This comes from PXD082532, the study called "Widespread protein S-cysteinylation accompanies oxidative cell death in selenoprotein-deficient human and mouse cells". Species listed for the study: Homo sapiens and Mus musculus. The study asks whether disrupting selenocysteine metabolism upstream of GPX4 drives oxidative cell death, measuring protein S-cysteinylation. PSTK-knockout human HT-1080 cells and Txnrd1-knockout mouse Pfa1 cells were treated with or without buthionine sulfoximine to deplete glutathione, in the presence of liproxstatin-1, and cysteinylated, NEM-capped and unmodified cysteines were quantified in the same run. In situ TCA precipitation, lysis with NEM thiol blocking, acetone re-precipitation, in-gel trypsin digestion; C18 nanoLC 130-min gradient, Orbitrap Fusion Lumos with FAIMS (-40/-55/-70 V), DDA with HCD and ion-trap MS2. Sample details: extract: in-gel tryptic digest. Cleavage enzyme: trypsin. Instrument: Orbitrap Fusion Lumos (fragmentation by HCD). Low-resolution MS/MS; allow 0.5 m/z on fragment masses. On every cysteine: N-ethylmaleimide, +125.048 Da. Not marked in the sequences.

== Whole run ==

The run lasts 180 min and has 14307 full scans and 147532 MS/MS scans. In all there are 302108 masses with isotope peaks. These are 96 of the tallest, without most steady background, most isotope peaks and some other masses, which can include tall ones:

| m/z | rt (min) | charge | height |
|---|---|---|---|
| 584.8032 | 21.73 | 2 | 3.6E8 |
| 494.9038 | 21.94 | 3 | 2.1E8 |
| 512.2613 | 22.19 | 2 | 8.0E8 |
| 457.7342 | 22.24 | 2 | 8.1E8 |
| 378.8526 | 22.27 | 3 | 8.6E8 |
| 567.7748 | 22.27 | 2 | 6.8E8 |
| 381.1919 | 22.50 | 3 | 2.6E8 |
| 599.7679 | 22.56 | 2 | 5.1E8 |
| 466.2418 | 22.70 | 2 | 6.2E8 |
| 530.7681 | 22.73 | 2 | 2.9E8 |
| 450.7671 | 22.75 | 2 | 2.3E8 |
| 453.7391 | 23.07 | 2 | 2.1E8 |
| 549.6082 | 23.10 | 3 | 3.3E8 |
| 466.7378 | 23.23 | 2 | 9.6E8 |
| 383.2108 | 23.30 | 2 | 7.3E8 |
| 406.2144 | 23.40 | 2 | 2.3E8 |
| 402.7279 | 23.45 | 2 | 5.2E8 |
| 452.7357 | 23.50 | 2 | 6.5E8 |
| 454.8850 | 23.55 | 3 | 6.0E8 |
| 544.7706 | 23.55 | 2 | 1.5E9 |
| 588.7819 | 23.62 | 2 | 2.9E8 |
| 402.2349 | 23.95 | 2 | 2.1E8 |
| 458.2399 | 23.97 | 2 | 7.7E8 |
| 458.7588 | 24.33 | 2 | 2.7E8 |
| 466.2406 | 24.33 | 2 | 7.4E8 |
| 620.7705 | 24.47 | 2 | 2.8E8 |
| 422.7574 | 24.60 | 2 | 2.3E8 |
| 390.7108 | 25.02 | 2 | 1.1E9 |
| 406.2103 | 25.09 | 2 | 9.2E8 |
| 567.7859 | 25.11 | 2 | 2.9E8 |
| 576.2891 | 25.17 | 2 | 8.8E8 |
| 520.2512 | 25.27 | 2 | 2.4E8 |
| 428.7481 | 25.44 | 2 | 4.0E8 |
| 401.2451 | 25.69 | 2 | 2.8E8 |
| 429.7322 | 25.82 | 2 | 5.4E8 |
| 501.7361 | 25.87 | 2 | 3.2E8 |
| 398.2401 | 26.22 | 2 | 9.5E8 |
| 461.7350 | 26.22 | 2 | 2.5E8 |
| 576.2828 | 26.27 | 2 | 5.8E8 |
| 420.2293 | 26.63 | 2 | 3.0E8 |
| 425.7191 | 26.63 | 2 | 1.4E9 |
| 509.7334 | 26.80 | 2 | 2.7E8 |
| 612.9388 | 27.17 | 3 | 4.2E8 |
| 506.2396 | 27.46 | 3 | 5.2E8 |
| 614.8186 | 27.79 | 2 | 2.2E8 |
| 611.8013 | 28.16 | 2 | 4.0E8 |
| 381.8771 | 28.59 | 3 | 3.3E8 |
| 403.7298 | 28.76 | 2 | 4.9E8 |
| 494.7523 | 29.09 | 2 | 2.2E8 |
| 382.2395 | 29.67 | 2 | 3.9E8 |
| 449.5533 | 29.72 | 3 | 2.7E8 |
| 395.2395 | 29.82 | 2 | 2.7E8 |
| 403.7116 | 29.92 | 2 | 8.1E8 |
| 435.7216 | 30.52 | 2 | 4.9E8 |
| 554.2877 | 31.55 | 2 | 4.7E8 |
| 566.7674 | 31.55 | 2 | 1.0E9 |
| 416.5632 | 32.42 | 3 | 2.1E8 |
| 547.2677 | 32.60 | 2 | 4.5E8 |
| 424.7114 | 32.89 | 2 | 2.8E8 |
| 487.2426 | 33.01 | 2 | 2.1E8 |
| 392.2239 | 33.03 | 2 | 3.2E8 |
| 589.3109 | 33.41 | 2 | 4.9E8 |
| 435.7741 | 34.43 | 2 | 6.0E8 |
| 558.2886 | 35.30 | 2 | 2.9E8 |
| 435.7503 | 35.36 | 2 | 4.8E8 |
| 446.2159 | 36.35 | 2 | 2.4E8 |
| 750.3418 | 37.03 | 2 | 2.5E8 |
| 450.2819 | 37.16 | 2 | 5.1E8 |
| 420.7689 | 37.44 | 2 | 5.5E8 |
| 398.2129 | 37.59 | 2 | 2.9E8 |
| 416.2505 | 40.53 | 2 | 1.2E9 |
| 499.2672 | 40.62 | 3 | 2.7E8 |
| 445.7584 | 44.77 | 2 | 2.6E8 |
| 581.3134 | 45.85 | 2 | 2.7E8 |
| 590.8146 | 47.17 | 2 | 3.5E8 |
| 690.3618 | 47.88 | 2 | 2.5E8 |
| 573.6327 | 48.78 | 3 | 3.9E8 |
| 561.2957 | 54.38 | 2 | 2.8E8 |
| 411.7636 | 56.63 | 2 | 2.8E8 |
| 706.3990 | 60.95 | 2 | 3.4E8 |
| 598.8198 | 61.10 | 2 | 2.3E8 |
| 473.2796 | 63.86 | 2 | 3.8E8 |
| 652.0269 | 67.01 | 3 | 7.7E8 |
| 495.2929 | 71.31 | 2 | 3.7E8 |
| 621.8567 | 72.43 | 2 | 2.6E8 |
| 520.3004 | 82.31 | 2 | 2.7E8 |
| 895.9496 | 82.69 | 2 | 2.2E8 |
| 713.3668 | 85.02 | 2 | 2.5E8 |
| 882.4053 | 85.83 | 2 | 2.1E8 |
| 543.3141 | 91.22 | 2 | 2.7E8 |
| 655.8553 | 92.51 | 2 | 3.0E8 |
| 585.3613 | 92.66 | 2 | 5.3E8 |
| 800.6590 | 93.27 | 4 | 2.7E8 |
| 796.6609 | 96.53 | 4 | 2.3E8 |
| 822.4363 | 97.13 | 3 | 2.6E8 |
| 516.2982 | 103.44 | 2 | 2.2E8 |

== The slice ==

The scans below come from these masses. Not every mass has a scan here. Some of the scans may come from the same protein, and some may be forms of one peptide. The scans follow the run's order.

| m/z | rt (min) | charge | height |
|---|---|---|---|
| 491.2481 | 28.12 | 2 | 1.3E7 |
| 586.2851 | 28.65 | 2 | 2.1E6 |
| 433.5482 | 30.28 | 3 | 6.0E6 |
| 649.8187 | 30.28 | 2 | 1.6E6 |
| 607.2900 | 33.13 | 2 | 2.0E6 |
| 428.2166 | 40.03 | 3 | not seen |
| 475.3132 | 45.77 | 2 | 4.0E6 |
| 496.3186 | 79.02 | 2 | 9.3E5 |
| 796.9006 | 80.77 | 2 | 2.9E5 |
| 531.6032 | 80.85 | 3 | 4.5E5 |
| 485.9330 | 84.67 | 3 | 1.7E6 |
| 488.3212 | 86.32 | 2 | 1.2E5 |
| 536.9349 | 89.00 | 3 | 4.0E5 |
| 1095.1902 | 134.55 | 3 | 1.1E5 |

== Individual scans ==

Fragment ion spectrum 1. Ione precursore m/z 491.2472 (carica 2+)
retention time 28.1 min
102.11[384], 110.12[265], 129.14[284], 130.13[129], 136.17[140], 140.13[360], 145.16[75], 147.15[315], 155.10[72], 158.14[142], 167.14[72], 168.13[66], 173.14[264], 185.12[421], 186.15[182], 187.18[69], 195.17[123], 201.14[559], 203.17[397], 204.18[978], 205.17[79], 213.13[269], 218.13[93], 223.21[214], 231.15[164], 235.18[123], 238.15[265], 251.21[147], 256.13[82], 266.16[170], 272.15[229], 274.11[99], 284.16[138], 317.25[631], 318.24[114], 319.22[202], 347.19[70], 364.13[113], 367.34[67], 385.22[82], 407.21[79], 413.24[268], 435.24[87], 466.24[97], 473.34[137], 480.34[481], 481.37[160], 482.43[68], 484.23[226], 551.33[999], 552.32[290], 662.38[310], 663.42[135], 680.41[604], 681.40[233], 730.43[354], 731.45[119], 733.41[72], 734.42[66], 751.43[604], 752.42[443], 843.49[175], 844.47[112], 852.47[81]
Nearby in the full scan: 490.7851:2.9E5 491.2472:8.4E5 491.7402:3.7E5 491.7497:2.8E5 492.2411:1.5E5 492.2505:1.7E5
Explained peaks:
* 147.15 = y1 +K
* 204.18 = y2 +G
* 317.25 = y3 +L
* 480.34 = y4 +Y
* 551.33 = y5 +A
* 680.41 = y6 +E
* 751.43 = y7 +A
* 852.47 = y8 +T
* 231.15 = b2 +ET
* 129.14 = y1-H2O
* 733.41 = y7-H2O
* 367.34 = y7-H2O^2+
* 213.13 = b2-H2O
* 284.16 = b3-H2O
* 413.24 = b4-H2O
* 484.23 = b5-H2O
* 102.11 = a1
* 203.17 = a2
* 274.11 = a3
* 136.17 = immonium Y
* 481.37 = y4 isotope
* 552.32 = y5 isotope
* 681.40 = y6 isotope
ID: ETAEAYLGK (firm)

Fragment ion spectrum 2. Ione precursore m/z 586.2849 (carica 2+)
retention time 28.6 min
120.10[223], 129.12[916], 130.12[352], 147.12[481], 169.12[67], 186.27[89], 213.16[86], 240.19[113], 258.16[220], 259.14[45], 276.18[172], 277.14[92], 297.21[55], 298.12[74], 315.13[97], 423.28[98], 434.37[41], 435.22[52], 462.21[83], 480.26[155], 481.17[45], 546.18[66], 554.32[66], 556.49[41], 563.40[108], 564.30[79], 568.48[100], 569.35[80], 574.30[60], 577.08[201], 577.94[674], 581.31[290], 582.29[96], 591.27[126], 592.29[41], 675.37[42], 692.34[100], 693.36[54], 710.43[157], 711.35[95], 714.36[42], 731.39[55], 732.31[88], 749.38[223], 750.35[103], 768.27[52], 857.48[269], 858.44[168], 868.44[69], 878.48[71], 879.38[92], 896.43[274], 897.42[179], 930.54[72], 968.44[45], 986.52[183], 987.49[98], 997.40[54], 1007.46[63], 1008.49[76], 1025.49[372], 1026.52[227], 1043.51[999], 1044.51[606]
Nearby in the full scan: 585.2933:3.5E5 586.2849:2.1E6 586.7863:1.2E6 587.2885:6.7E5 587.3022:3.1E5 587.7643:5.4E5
Explained peaks:
* 147.12 = y1 +K
* 276.18 = y2 +E
* 423.28 = y3 +F
* 480.26 = y4 +G
* 581.31 = y5 +T
* 710.43 = y6 +E
* 857.48 = y7 +F
* 986.52 = y8 +E
* 1043.51 = y9 +G
* 186.27 = b2 +KG
* 315.13 = b3 +E
* 462.21 = b4 +F
* 591.27 = b5 +E
* 692.34 = b6 +T
* 749.38 = b7 +G
* 896.43 = b8 +F
* 1025.49 = b9 +E
* 129.12 = y1-H2O
* 258.16 = y2-H2O
* 968.44 = y8-H2O
* 169.12 = b2-NH3
* 297.21 = b3-H2O
* 298.12 = b3-NH3
* 574.30 = b5-NH3
* 675.37 = b6-NH3
* 731.39 = b7-H2O
* 732.31 = b7-NH3
* 878.48 = b8-H2O
* 879.38 = b8-NH3
* 1007.46 = b9-H2O
* 1008.49 = b9-NH3
* 434.37 = a4
* 868.44 = a8
* 997.40 = a9
* 563.40 = y5-H2O or a5
* 120.10 = immonium F
* 481.17 = y4 isotope
* 582.29 = y5 isotope
* 592.29 = b5 isotope
* 711.35 = y6 isotope
* 750.35 = b7 isotope
* 858.44 = y7 isotope
* 897.42 = b8 isotope
* 987.49 = y8 isotope
* 1026.52 = b9 isotope
* 1044.51 = y9 isotope
ID: KGEFETGFEK (firm)

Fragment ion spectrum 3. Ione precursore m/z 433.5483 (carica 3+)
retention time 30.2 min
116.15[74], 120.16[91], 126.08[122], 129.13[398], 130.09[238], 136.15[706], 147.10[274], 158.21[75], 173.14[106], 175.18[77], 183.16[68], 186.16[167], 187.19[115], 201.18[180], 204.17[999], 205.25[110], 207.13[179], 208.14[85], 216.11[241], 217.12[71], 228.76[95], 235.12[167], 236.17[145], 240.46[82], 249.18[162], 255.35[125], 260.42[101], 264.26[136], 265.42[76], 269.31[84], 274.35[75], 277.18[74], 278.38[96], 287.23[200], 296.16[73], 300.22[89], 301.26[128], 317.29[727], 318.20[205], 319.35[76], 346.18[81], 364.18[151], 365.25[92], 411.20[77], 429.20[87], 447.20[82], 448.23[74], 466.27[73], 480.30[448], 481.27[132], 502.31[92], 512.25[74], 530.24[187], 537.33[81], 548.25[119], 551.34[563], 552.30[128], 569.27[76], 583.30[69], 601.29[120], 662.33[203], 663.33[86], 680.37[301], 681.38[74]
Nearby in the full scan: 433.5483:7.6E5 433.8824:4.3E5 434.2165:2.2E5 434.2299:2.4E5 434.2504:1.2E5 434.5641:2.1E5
Relative to scan 1, the neutral mass is about 317.14 Da heavier. Shared peaks include that scan's y1, y2, y3, y4, y5 and y6.
Explained peaks:
* 147.10 = y1 +K
* 204.17 = y2 +G
* 317.29 = y3 +L
* 480.30 = y4 +Y
* 551.34 = y5 +A
* 680.37 = y6 +E
* 447.20 = b3 +[+42.0106]-M[+15.9949]KE
* 129.13 = y1-H2O
* 186.16 = y2-H2O
* 429.20 = b3-H2O
* 530.24 = b4-H2O
* 601.29 = b5-H2O
* 300.22 = y3-NH3 or b2-H2O
* 548.25 = b4 or b9^2+
* 136.15 = immonium Y
* 481.27 = y4 isotope
* 552.30 = y5 isotope
* 681.38 = y6 isotope
ID: [+42.0106]-M[+15.9949]KETAEAYLGK (good)

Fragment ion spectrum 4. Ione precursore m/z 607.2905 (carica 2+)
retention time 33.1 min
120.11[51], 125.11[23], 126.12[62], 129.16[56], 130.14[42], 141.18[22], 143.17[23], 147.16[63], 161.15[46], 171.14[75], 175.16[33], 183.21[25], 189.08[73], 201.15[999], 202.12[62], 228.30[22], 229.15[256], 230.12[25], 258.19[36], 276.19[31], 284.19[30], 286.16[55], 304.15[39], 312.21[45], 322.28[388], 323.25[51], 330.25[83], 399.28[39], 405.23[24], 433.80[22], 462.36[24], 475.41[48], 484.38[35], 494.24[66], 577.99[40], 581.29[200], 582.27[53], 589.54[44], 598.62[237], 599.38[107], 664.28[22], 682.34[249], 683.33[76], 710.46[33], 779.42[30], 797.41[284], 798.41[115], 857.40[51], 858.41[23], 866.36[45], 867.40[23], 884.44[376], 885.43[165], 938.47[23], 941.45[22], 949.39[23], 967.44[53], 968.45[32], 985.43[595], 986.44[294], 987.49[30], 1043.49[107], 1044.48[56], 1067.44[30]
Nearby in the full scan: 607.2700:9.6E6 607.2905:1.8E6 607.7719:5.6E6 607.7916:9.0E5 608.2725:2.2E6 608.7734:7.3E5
Compared with scan 2, this peptide measures about 42.01 Da heavier. Shared peaks include scan 2's y1, y2, y5, y6, y7, y8 and y9. Shifted by that mass: scan 2's b2 to 228.30, b8 to 938.47, b9 to 1067.44.
Explained peaks:
* 147.16 = y1 +K
* 276.19 = y2 +E
* 581.29 = y5 +TGF
* 710.46 = y6 +E
* 857.40 = y7 +F
* 986.44 = y8 +E
* 1043.49 = y9 +G
* 171.14 = b1 +[+42.0106]-K
* 228.30 = b2 +G
* 938.47 = b8
* 1067.44 = b9 +E
* 129.16 = y1-H2O
* 258.19 = y2-H2O
* 405.23 = y3-H2O
* 143.17 = a1
* 598.62 = precursor-H2O^2+
* 120.11 = immonium F
* 582.27 = y5 isotope
* 858.41 = y7 isotope
* 987.49 = y8 isotope
* 1044.48 = y9 isotope
ID: [+42.0106]-KGEFETGFEK (tentative) or K[+42.0106]GEFETGFEK (speculative)

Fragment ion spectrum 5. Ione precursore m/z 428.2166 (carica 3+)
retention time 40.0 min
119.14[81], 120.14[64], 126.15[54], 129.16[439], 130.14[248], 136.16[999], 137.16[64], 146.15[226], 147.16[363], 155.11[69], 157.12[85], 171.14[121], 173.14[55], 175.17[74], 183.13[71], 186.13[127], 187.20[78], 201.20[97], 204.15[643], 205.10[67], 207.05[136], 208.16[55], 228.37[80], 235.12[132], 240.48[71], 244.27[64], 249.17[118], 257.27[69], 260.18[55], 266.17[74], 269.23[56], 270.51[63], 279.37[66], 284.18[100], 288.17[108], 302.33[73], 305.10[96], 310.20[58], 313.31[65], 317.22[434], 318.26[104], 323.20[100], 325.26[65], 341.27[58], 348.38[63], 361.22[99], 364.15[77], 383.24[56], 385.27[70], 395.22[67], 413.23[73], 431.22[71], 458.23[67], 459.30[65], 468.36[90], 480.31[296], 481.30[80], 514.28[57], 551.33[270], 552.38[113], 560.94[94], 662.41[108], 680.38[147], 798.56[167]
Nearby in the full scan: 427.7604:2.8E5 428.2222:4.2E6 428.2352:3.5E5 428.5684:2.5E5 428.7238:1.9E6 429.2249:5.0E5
Against scan 3, the neutral mass is about 16.00 Da lighter. Recurring here: that scan's y1, y2, y3, y4, y5 and y6. Moved by the same mass: that scan's b3 to 431.22.
Explained peaks:
* 147.16 = y1 +K
* 204.15 = y2 +G
* 317.22 = y3 +L
* 480.31 = y4 +Y
* 551.33 = y5 +A
* 680.38 = y6 +E
* 431.22 = b3 +[+26.0157]-M[+15.9949]KE
* 129.16 = y1-H2O
* 186.13 = y2-H2O
* 662.41 = y6-H2O
* 284.18 = b2-H2O
* 413.23 = b3-H2O
* 514.28 = b4-H2O
* 146.15 = a1
* 136.16 = immonium Y
* 481.30 = y4 isotope
* 552.38 = y5 isotope
ID: [+26.0157]-M[+15.9949]KETAEAYLGK (good)

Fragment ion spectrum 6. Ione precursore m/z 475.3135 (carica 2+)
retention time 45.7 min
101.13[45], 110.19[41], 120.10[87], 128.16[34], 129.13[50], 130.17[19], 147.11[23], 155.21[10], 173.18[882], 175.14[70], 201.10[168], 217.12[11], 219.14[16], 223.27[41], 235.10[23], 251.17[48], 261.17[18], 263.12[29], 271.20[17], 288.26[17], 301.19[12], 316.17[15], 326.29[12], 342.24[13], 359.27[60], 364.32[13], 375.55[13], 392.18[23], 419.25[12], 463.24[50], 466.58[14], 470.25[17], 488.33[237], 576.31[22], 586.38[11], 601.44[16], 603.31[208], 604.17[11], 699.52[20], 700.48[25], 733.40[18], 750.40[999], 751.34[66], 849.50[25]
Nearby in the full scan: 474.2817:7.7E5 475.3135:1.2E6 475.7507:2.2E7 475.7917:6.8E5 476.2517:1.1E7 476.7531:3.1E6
Explained peaks:
* 147.11 = y1 +K
* 261.17 = y2 +N
* 699.52 = y6
* 251.17 = b2 +HL
* 463.24 = b4 +IV
* 576.31 = b5 +L
* 129.13 = y1-H2O
ID: HLIVLINK (good)

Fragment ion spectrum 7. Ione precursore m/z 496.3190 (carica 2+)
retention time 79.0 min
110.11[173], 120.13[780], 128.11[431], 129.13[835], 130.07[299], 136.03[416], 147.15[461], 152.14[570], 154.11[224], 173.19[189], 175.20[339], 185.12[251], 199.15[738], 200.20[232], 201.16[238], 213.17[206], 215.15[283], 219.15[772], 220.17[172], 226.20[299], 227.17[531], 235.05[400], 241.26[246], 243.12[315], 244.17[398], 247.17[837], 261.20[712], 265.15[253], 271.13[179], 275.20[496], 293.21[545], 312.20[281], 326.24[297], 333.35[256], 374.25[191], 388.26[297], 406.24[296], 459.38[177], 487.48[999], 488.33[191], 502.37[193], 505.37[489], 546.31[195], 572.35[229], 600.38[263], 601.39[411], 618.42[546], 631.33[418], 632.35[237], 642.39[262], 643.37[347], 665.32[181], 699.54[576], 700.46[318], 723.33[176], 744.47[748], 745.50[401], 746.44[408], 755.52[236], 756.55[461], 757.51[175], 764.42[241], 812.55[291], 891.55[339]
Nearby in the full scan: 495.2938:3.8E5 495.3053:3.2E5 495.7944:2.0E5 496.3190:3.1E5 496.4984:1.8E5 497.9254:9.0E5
Against scan 6, this peptide measures about 42.01 Da heavier. The peaks in common include that scan's y1, y2 and y6. Shifted by that mass: that scan's b2 to 293.21, b4 to 505.37, b5 to 618.42.
Explained peaks:
* 147.15 = y1 +K
* 261.20 = y2 +N
* 374.25 = y3 +I
* 699.54 = y6 +IVL
* 812.55 = y7 +L
* 293.21 = b2 +[+42.0106]-HL
* 406.24 = b3 +I
* 505.37 = b4 +V
* 618.42 = b5 +L
* 129.13 = y1-H2O
* 275.20 = b2-H2O
* 388.26 = b3-H2O
* 600.38 = b5-H2O
* 152.14 = a1
* 265.15 = a2
* 244.17 = y4^2+ or y2-NH3
* 110.11 = immonium H
* 700.46 = y6 isotope
ID: [+42.0106]-HLIVLINK (fair)

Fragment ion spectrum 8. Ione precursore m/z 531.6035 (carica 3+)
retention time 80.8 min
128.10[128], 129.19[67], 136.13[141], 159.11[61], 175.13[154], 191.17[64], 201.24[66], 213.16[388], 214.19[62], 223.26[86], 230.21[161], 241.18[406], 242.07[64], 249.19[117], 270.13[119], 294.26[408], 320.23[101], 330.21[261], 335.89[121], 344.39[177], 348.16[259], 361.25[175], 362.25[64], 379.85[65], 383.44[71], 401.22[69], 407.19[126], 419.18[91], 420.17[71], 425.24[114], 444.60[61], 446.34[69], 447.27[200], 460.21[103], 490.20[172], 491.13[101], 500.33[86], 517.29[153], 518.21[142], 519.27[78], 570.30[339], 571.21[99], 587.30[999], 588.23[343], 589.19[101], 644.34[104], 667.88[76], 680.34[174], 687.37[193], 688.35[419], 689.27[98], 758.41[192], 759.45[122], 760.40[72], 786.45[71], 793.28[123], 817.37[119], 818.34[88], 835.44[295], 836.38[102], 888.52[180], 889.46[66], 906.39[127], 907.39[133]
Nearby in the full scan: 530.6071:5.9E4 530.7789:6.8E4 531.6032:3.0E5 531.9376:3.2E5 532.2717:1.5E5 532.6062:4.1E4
Explained peaks:
* 175.13 = y1 +R
* 361.25 = y3 +GE
* 490.20 = y4 +E
* 587.30 = y5 +P
* 294.26 = y5^2+
* 688.35 = y6 +T
* 835.44 = y7 +F
* 906.39 = y8 +A
* 241.18 = b2 +[+26.0157]-IT
* 425.24 = b4 +PS
* 687.37 = b6 +YV
* 758.41 = b7 +A
* 379.85 = b7^2+
* 817.37 = y7-H2O
* 667.88 = y12-H2O^2+
* 320.23 = b3-H2O
* 213.16 = a2
* 570.30 = b5-H2O or y5-NH3
* 136.13 = immonium Y
* 689.27 = y6 isotope
* 759.45 = b7 isotope
* 836.38 = y7 isotope
ID: [+26.0157]-ITPSYVAFTPEGER (good)

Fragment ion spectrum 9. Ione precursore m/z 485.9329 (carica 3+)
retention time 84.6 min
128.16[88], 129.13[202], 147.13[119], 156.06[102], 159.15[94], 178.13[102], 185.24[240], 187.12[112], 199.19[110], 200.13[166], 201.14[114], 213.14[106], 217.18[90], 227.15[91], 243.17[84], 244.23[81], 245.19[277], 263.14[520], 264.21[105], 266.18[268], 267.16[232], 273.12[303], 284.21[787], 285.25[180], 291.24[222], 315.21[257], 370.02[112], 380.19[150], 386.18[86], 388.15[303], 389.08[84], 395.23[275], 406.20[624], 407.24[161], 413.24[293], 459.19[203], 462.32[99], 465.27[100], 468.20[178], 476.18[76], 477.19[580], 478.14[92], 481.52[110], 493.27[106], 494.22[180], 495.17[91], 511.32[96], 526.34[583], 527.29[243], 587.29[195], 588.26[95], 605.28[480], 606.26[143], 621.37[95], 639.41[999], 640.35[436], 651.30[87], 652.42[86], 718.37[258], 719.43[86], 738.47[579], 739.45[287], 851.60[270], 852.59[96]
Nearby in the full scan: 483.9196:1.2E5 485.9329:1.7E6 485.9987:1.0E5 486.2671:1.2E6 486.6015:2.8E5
Explained peaks:
* 147.13 = y1 +K
* 284.21 = y2 +H
* 413.24 = y3 +E
* 526.34 = y4 +I
* 639.41 = y5 +I
* 738.47 = y6 +V
* 370.02 = y6^2+
* 851.60 = y7 +I
* 291.24 = b2 +[+42.0106]-TF
* 406.20 = b3 +D
* 477.19 = b4 +A
* 605.28 = b5 +Q
* 718.37 = b6 +I
* 129.13 = y1-H2O
* 266.18 = y2-H2O
* 395.23 = y3-H2O
* 621.37 = y5-H2O
* 273.12 = b2-H2O
* 388.15 = b3-H2O
* 459.19 = b4-H2O
* 263.14 = a2
* 587.29 = b5-H2O or b10^2+
* 389.08 = b3-H2O isotope
* 407.24 = b3 isotope
* 478.14 = b4 isotope
* 527.29 = y4 isotope
* 606.26 = b5 isotope
* 640.35 = y5 isotope
* 719.43 = b6 isotope
* 739.45 = y6 isotope
* 852.59 = y7 isotope
ID: [+42.0106]-TFDAQIVIIEHK (good)

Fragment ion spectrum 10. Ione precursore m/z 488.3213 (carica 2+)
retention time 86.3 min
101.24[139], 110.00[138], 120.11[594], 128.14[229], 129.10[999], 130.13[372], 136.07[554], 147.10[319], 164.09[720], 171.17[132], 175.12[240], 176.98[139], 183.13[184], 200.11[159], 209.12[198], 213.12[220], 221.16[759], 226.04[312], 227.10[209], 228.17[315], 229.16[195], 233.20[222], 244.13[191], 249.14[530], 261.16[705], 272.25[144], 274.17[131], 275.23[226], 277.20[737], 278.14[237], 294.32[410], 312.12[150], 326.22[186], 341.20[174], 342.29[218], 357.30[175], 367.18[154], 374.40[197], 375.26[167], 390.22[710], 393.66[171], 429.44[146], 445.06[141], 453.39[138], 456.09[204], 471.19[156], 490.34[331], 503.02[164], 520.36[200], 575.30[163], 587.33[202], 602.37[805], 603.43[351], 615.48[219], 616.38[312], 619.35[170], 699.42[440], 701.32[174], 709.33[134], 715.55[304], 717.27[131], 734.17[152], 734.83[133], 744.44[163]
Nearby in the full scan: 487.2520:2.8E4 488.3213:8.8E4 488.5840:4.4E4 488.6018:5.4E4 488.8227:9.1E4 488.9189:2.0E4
Against scan 6, this peptide measures about 26.02 Da heavier. Shared peaks include that scan's y1, y2 and y6. Moved by the same mass: that scan's b2 to 277.20, b5 to 602.37.
Explained peaks:
* 147.10 = y1 +K
* 261.16 = y2 +N
* 699.42 = y6
* 164.09 = b1 +[+26.0157]-H
* 277.20 = b2 +L
* 390.22 = b3 +I
* 602.37 = b5 +VL
* 715.55 = b6 +I
* 129.10 = y1-H2O
* 136.07 = a1
* 249.14 = a2
* 244.13 = y2-NH3 or y4^2+
* 110.00 = immonium H
* 603.43 = b5 isotope
ID: [+26.0157]-HLIVLINK (fair)

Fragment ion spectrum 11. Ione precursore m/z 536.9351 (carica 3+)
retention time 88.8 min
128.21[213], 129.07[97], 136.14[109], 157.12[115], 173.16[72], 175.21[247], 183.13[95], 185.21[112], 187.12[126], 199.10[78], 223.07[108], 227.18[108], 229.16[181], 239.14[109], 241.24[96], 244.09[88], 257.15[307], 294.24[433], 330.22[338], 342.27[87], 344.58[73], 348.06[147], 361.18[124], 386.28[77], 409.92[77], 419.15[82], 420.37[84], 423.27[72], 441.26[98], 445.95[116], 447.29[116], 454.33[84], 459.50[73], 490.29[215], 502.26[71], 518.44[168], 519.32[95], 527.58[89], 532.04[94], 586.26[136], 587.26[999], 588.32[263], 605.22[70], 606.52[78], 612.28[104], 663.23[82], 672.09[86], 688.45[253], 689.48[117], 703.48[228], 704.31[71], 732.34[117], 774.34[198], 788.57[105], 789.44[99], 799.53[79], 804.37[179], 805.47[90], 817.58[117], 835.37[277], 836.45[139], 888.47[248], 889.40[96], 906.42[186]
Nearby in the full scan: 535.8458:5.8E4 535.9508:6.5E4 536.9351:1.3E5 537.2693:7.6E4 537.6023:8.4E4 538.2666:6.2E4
Compared with scan 8, this peptide measures about 15.99 Da heavier. Recurring here: that scan's y1, y3, y4, y5, y5^2+, y6, y7 and y8. Shifted by that mass: scan 8's b2 to 257.15, b4 to 441.26, b6 to 703.48, b7 to 774.34.
Explained peaks:
* 175.21 = y1 +R
* 361.18 = y3 +GE
* 490.29 = y4 +E
* 587.26 = y5 +P
* 294.24 = y5^2+
* 688.45 = y6 +T
* 344.58 = y6^2+
* 835.37 = y7 +F
* 906.42 = y8 +A
* 257.15 = b2 +[+42.0106]-IT
* 441.26 = b4 +PS
* 703.48 = b6 +YV
* 774.34 = b7 +A
* 157.12 = y1-H2O
* 239.14 = b2-H2O
* 423.27 = b4-H2O
* 586.26 = b5-H2O
* 229.16 = a2
* 136.14 = immonium Y
* 588.32 = y5 isotope
* 689.48 = y6 isotope
* 704.31 = b6 isotope
* 836.45 = y7 isotope
ID: [+42.0106]-ITPSYVAFTPEGER (good)

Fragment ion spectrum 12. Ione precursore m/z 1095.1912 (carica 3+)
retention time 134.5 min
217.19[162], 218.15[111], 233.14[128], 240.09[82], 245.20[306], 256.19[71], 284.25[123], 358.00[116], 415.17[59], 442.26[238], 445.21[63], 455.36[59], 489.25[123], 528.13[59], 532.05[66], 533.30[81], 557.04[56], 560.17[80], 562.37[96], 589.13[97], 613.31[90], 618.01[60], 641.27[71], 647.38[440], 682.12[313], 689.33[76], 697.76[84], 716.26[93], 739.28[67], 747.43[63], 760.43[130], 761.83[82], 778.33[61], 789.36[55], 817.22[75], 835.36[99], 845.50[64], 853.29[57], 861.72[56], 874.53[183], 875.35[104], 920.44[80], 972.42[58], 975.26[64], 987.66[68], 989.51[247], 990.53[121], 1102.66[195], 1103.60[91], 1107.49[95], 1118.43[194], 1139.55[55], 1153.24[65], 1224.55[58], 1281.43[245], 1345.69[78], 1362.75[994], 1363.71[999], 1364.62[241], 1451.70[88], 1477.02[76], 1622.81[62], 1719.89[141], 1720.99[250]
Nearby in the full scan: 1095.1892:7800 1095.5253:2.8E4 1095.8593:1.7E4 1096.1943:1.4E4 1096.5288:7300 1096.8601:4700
Explained peaks:
* 647.38 = y5
* 760.43 = y6 +L
* 874.53 = y7 +N
* 989.51 = y8 +D
* 1102.66 = y9 +L
* 1362.75 = y11 +PY
* 682.12 = y11^2+
* 1622.81 = y13 +FI
* 1719.89 = y14 +P
* 835.36 = b6
* 1118.43 = b8 +PW
* 1281.43 = b9 +Y
* 641.27 = b9^2+
* 1451.70 = b11 +IG
* 533.30 = y4-NH3
* 972.42 = y8-NH3
* 1345.69 = y11-NH3
* 240.09 = b2-H2O
* 442.26 = b4-H2O
* 817.22 = b6-H2O
* 875.35 = y7 isotope
* 990.53 = y8 isotope
* 1103.60 = y9 isotope
* 1363.71 = y11 isotope
ID: EQSDFCPWYIGLPFIPYLDNLPNFNR (firm)

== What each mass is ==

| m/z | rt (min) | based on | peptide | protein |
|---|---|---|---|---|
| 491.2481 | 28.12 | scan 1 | ETAEAYLGK | HSPA5 |
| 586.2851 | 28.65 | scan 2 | KGEFETGFEK | Gspt1 (or a close relative) |
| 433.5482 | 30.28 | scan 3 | [+42.0106]-M[+15.9949]KETAEAYLGK | HSPA5 |
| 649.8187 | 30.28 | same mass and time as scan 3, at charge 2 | [+42.0106]-M[+15.9949]KETAEAYLGK | HSPA5 |
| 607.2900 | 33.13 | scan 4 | [+42.0106]-KGEFETGFEK (site uncertain) | Gspt1 (or a close relative) |
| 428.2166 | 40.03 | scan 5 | [+26.0157]-M[+15.9949]KETAEAYLGK | HSPA5 |
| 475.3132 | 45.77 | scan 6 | HLIVLINK | Gspt1 (or a close relative) |
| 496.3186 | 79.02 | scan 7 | [+42.0106]-HLIVLINK (uncertain) | Gspt1 (or a close relative), if the peptide is right |
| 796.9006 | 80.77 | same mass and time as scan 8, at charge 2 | [+26.0157]-ITPSYVAFTPEGER | HSPA5 |
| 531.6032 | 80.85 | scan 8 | [+26.0157]-ITPSYVAFTPEGER | HSPA5 |
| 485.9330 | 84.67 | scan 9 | [+42.0106]-TFDAQIVIIEHK | Gspt1 |
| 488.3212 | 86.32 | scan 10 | [+26.0157]-HLIVLINK (uncertain) | Gspt1 (or a close relative), if the peptide is right |
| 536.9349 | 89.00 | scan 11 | [+42.0106]-ITPSYVAFTPEGER | HSPA5 |
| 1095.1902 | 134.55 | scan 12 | EQSDFCPWYIGLPFIPYLDNLPNFNR | Gspt1 |

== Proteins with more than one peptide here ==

- Scans 1, 3, 5, 8 and 11: 3 peptides of Endoplasmic reticulum chaperone BiP (HSPA5, P11021, Homo sapiens). These scans cover residues 61-74 and 153-163 of its 654 residues.
- Scans 2, 4, 6, 9 and 12: 4 peptides of Eukaryotic peptide chain release factor GTP-binding subunit ERF3A (Gspt1, Q8R050, Mus musculus). These scans cover residues 324-333, 351-358, 408-433 and 529-540 of its 636 residues. 2 of the peptides could also come from a close relative. Scans 7 and 10 may belong here too.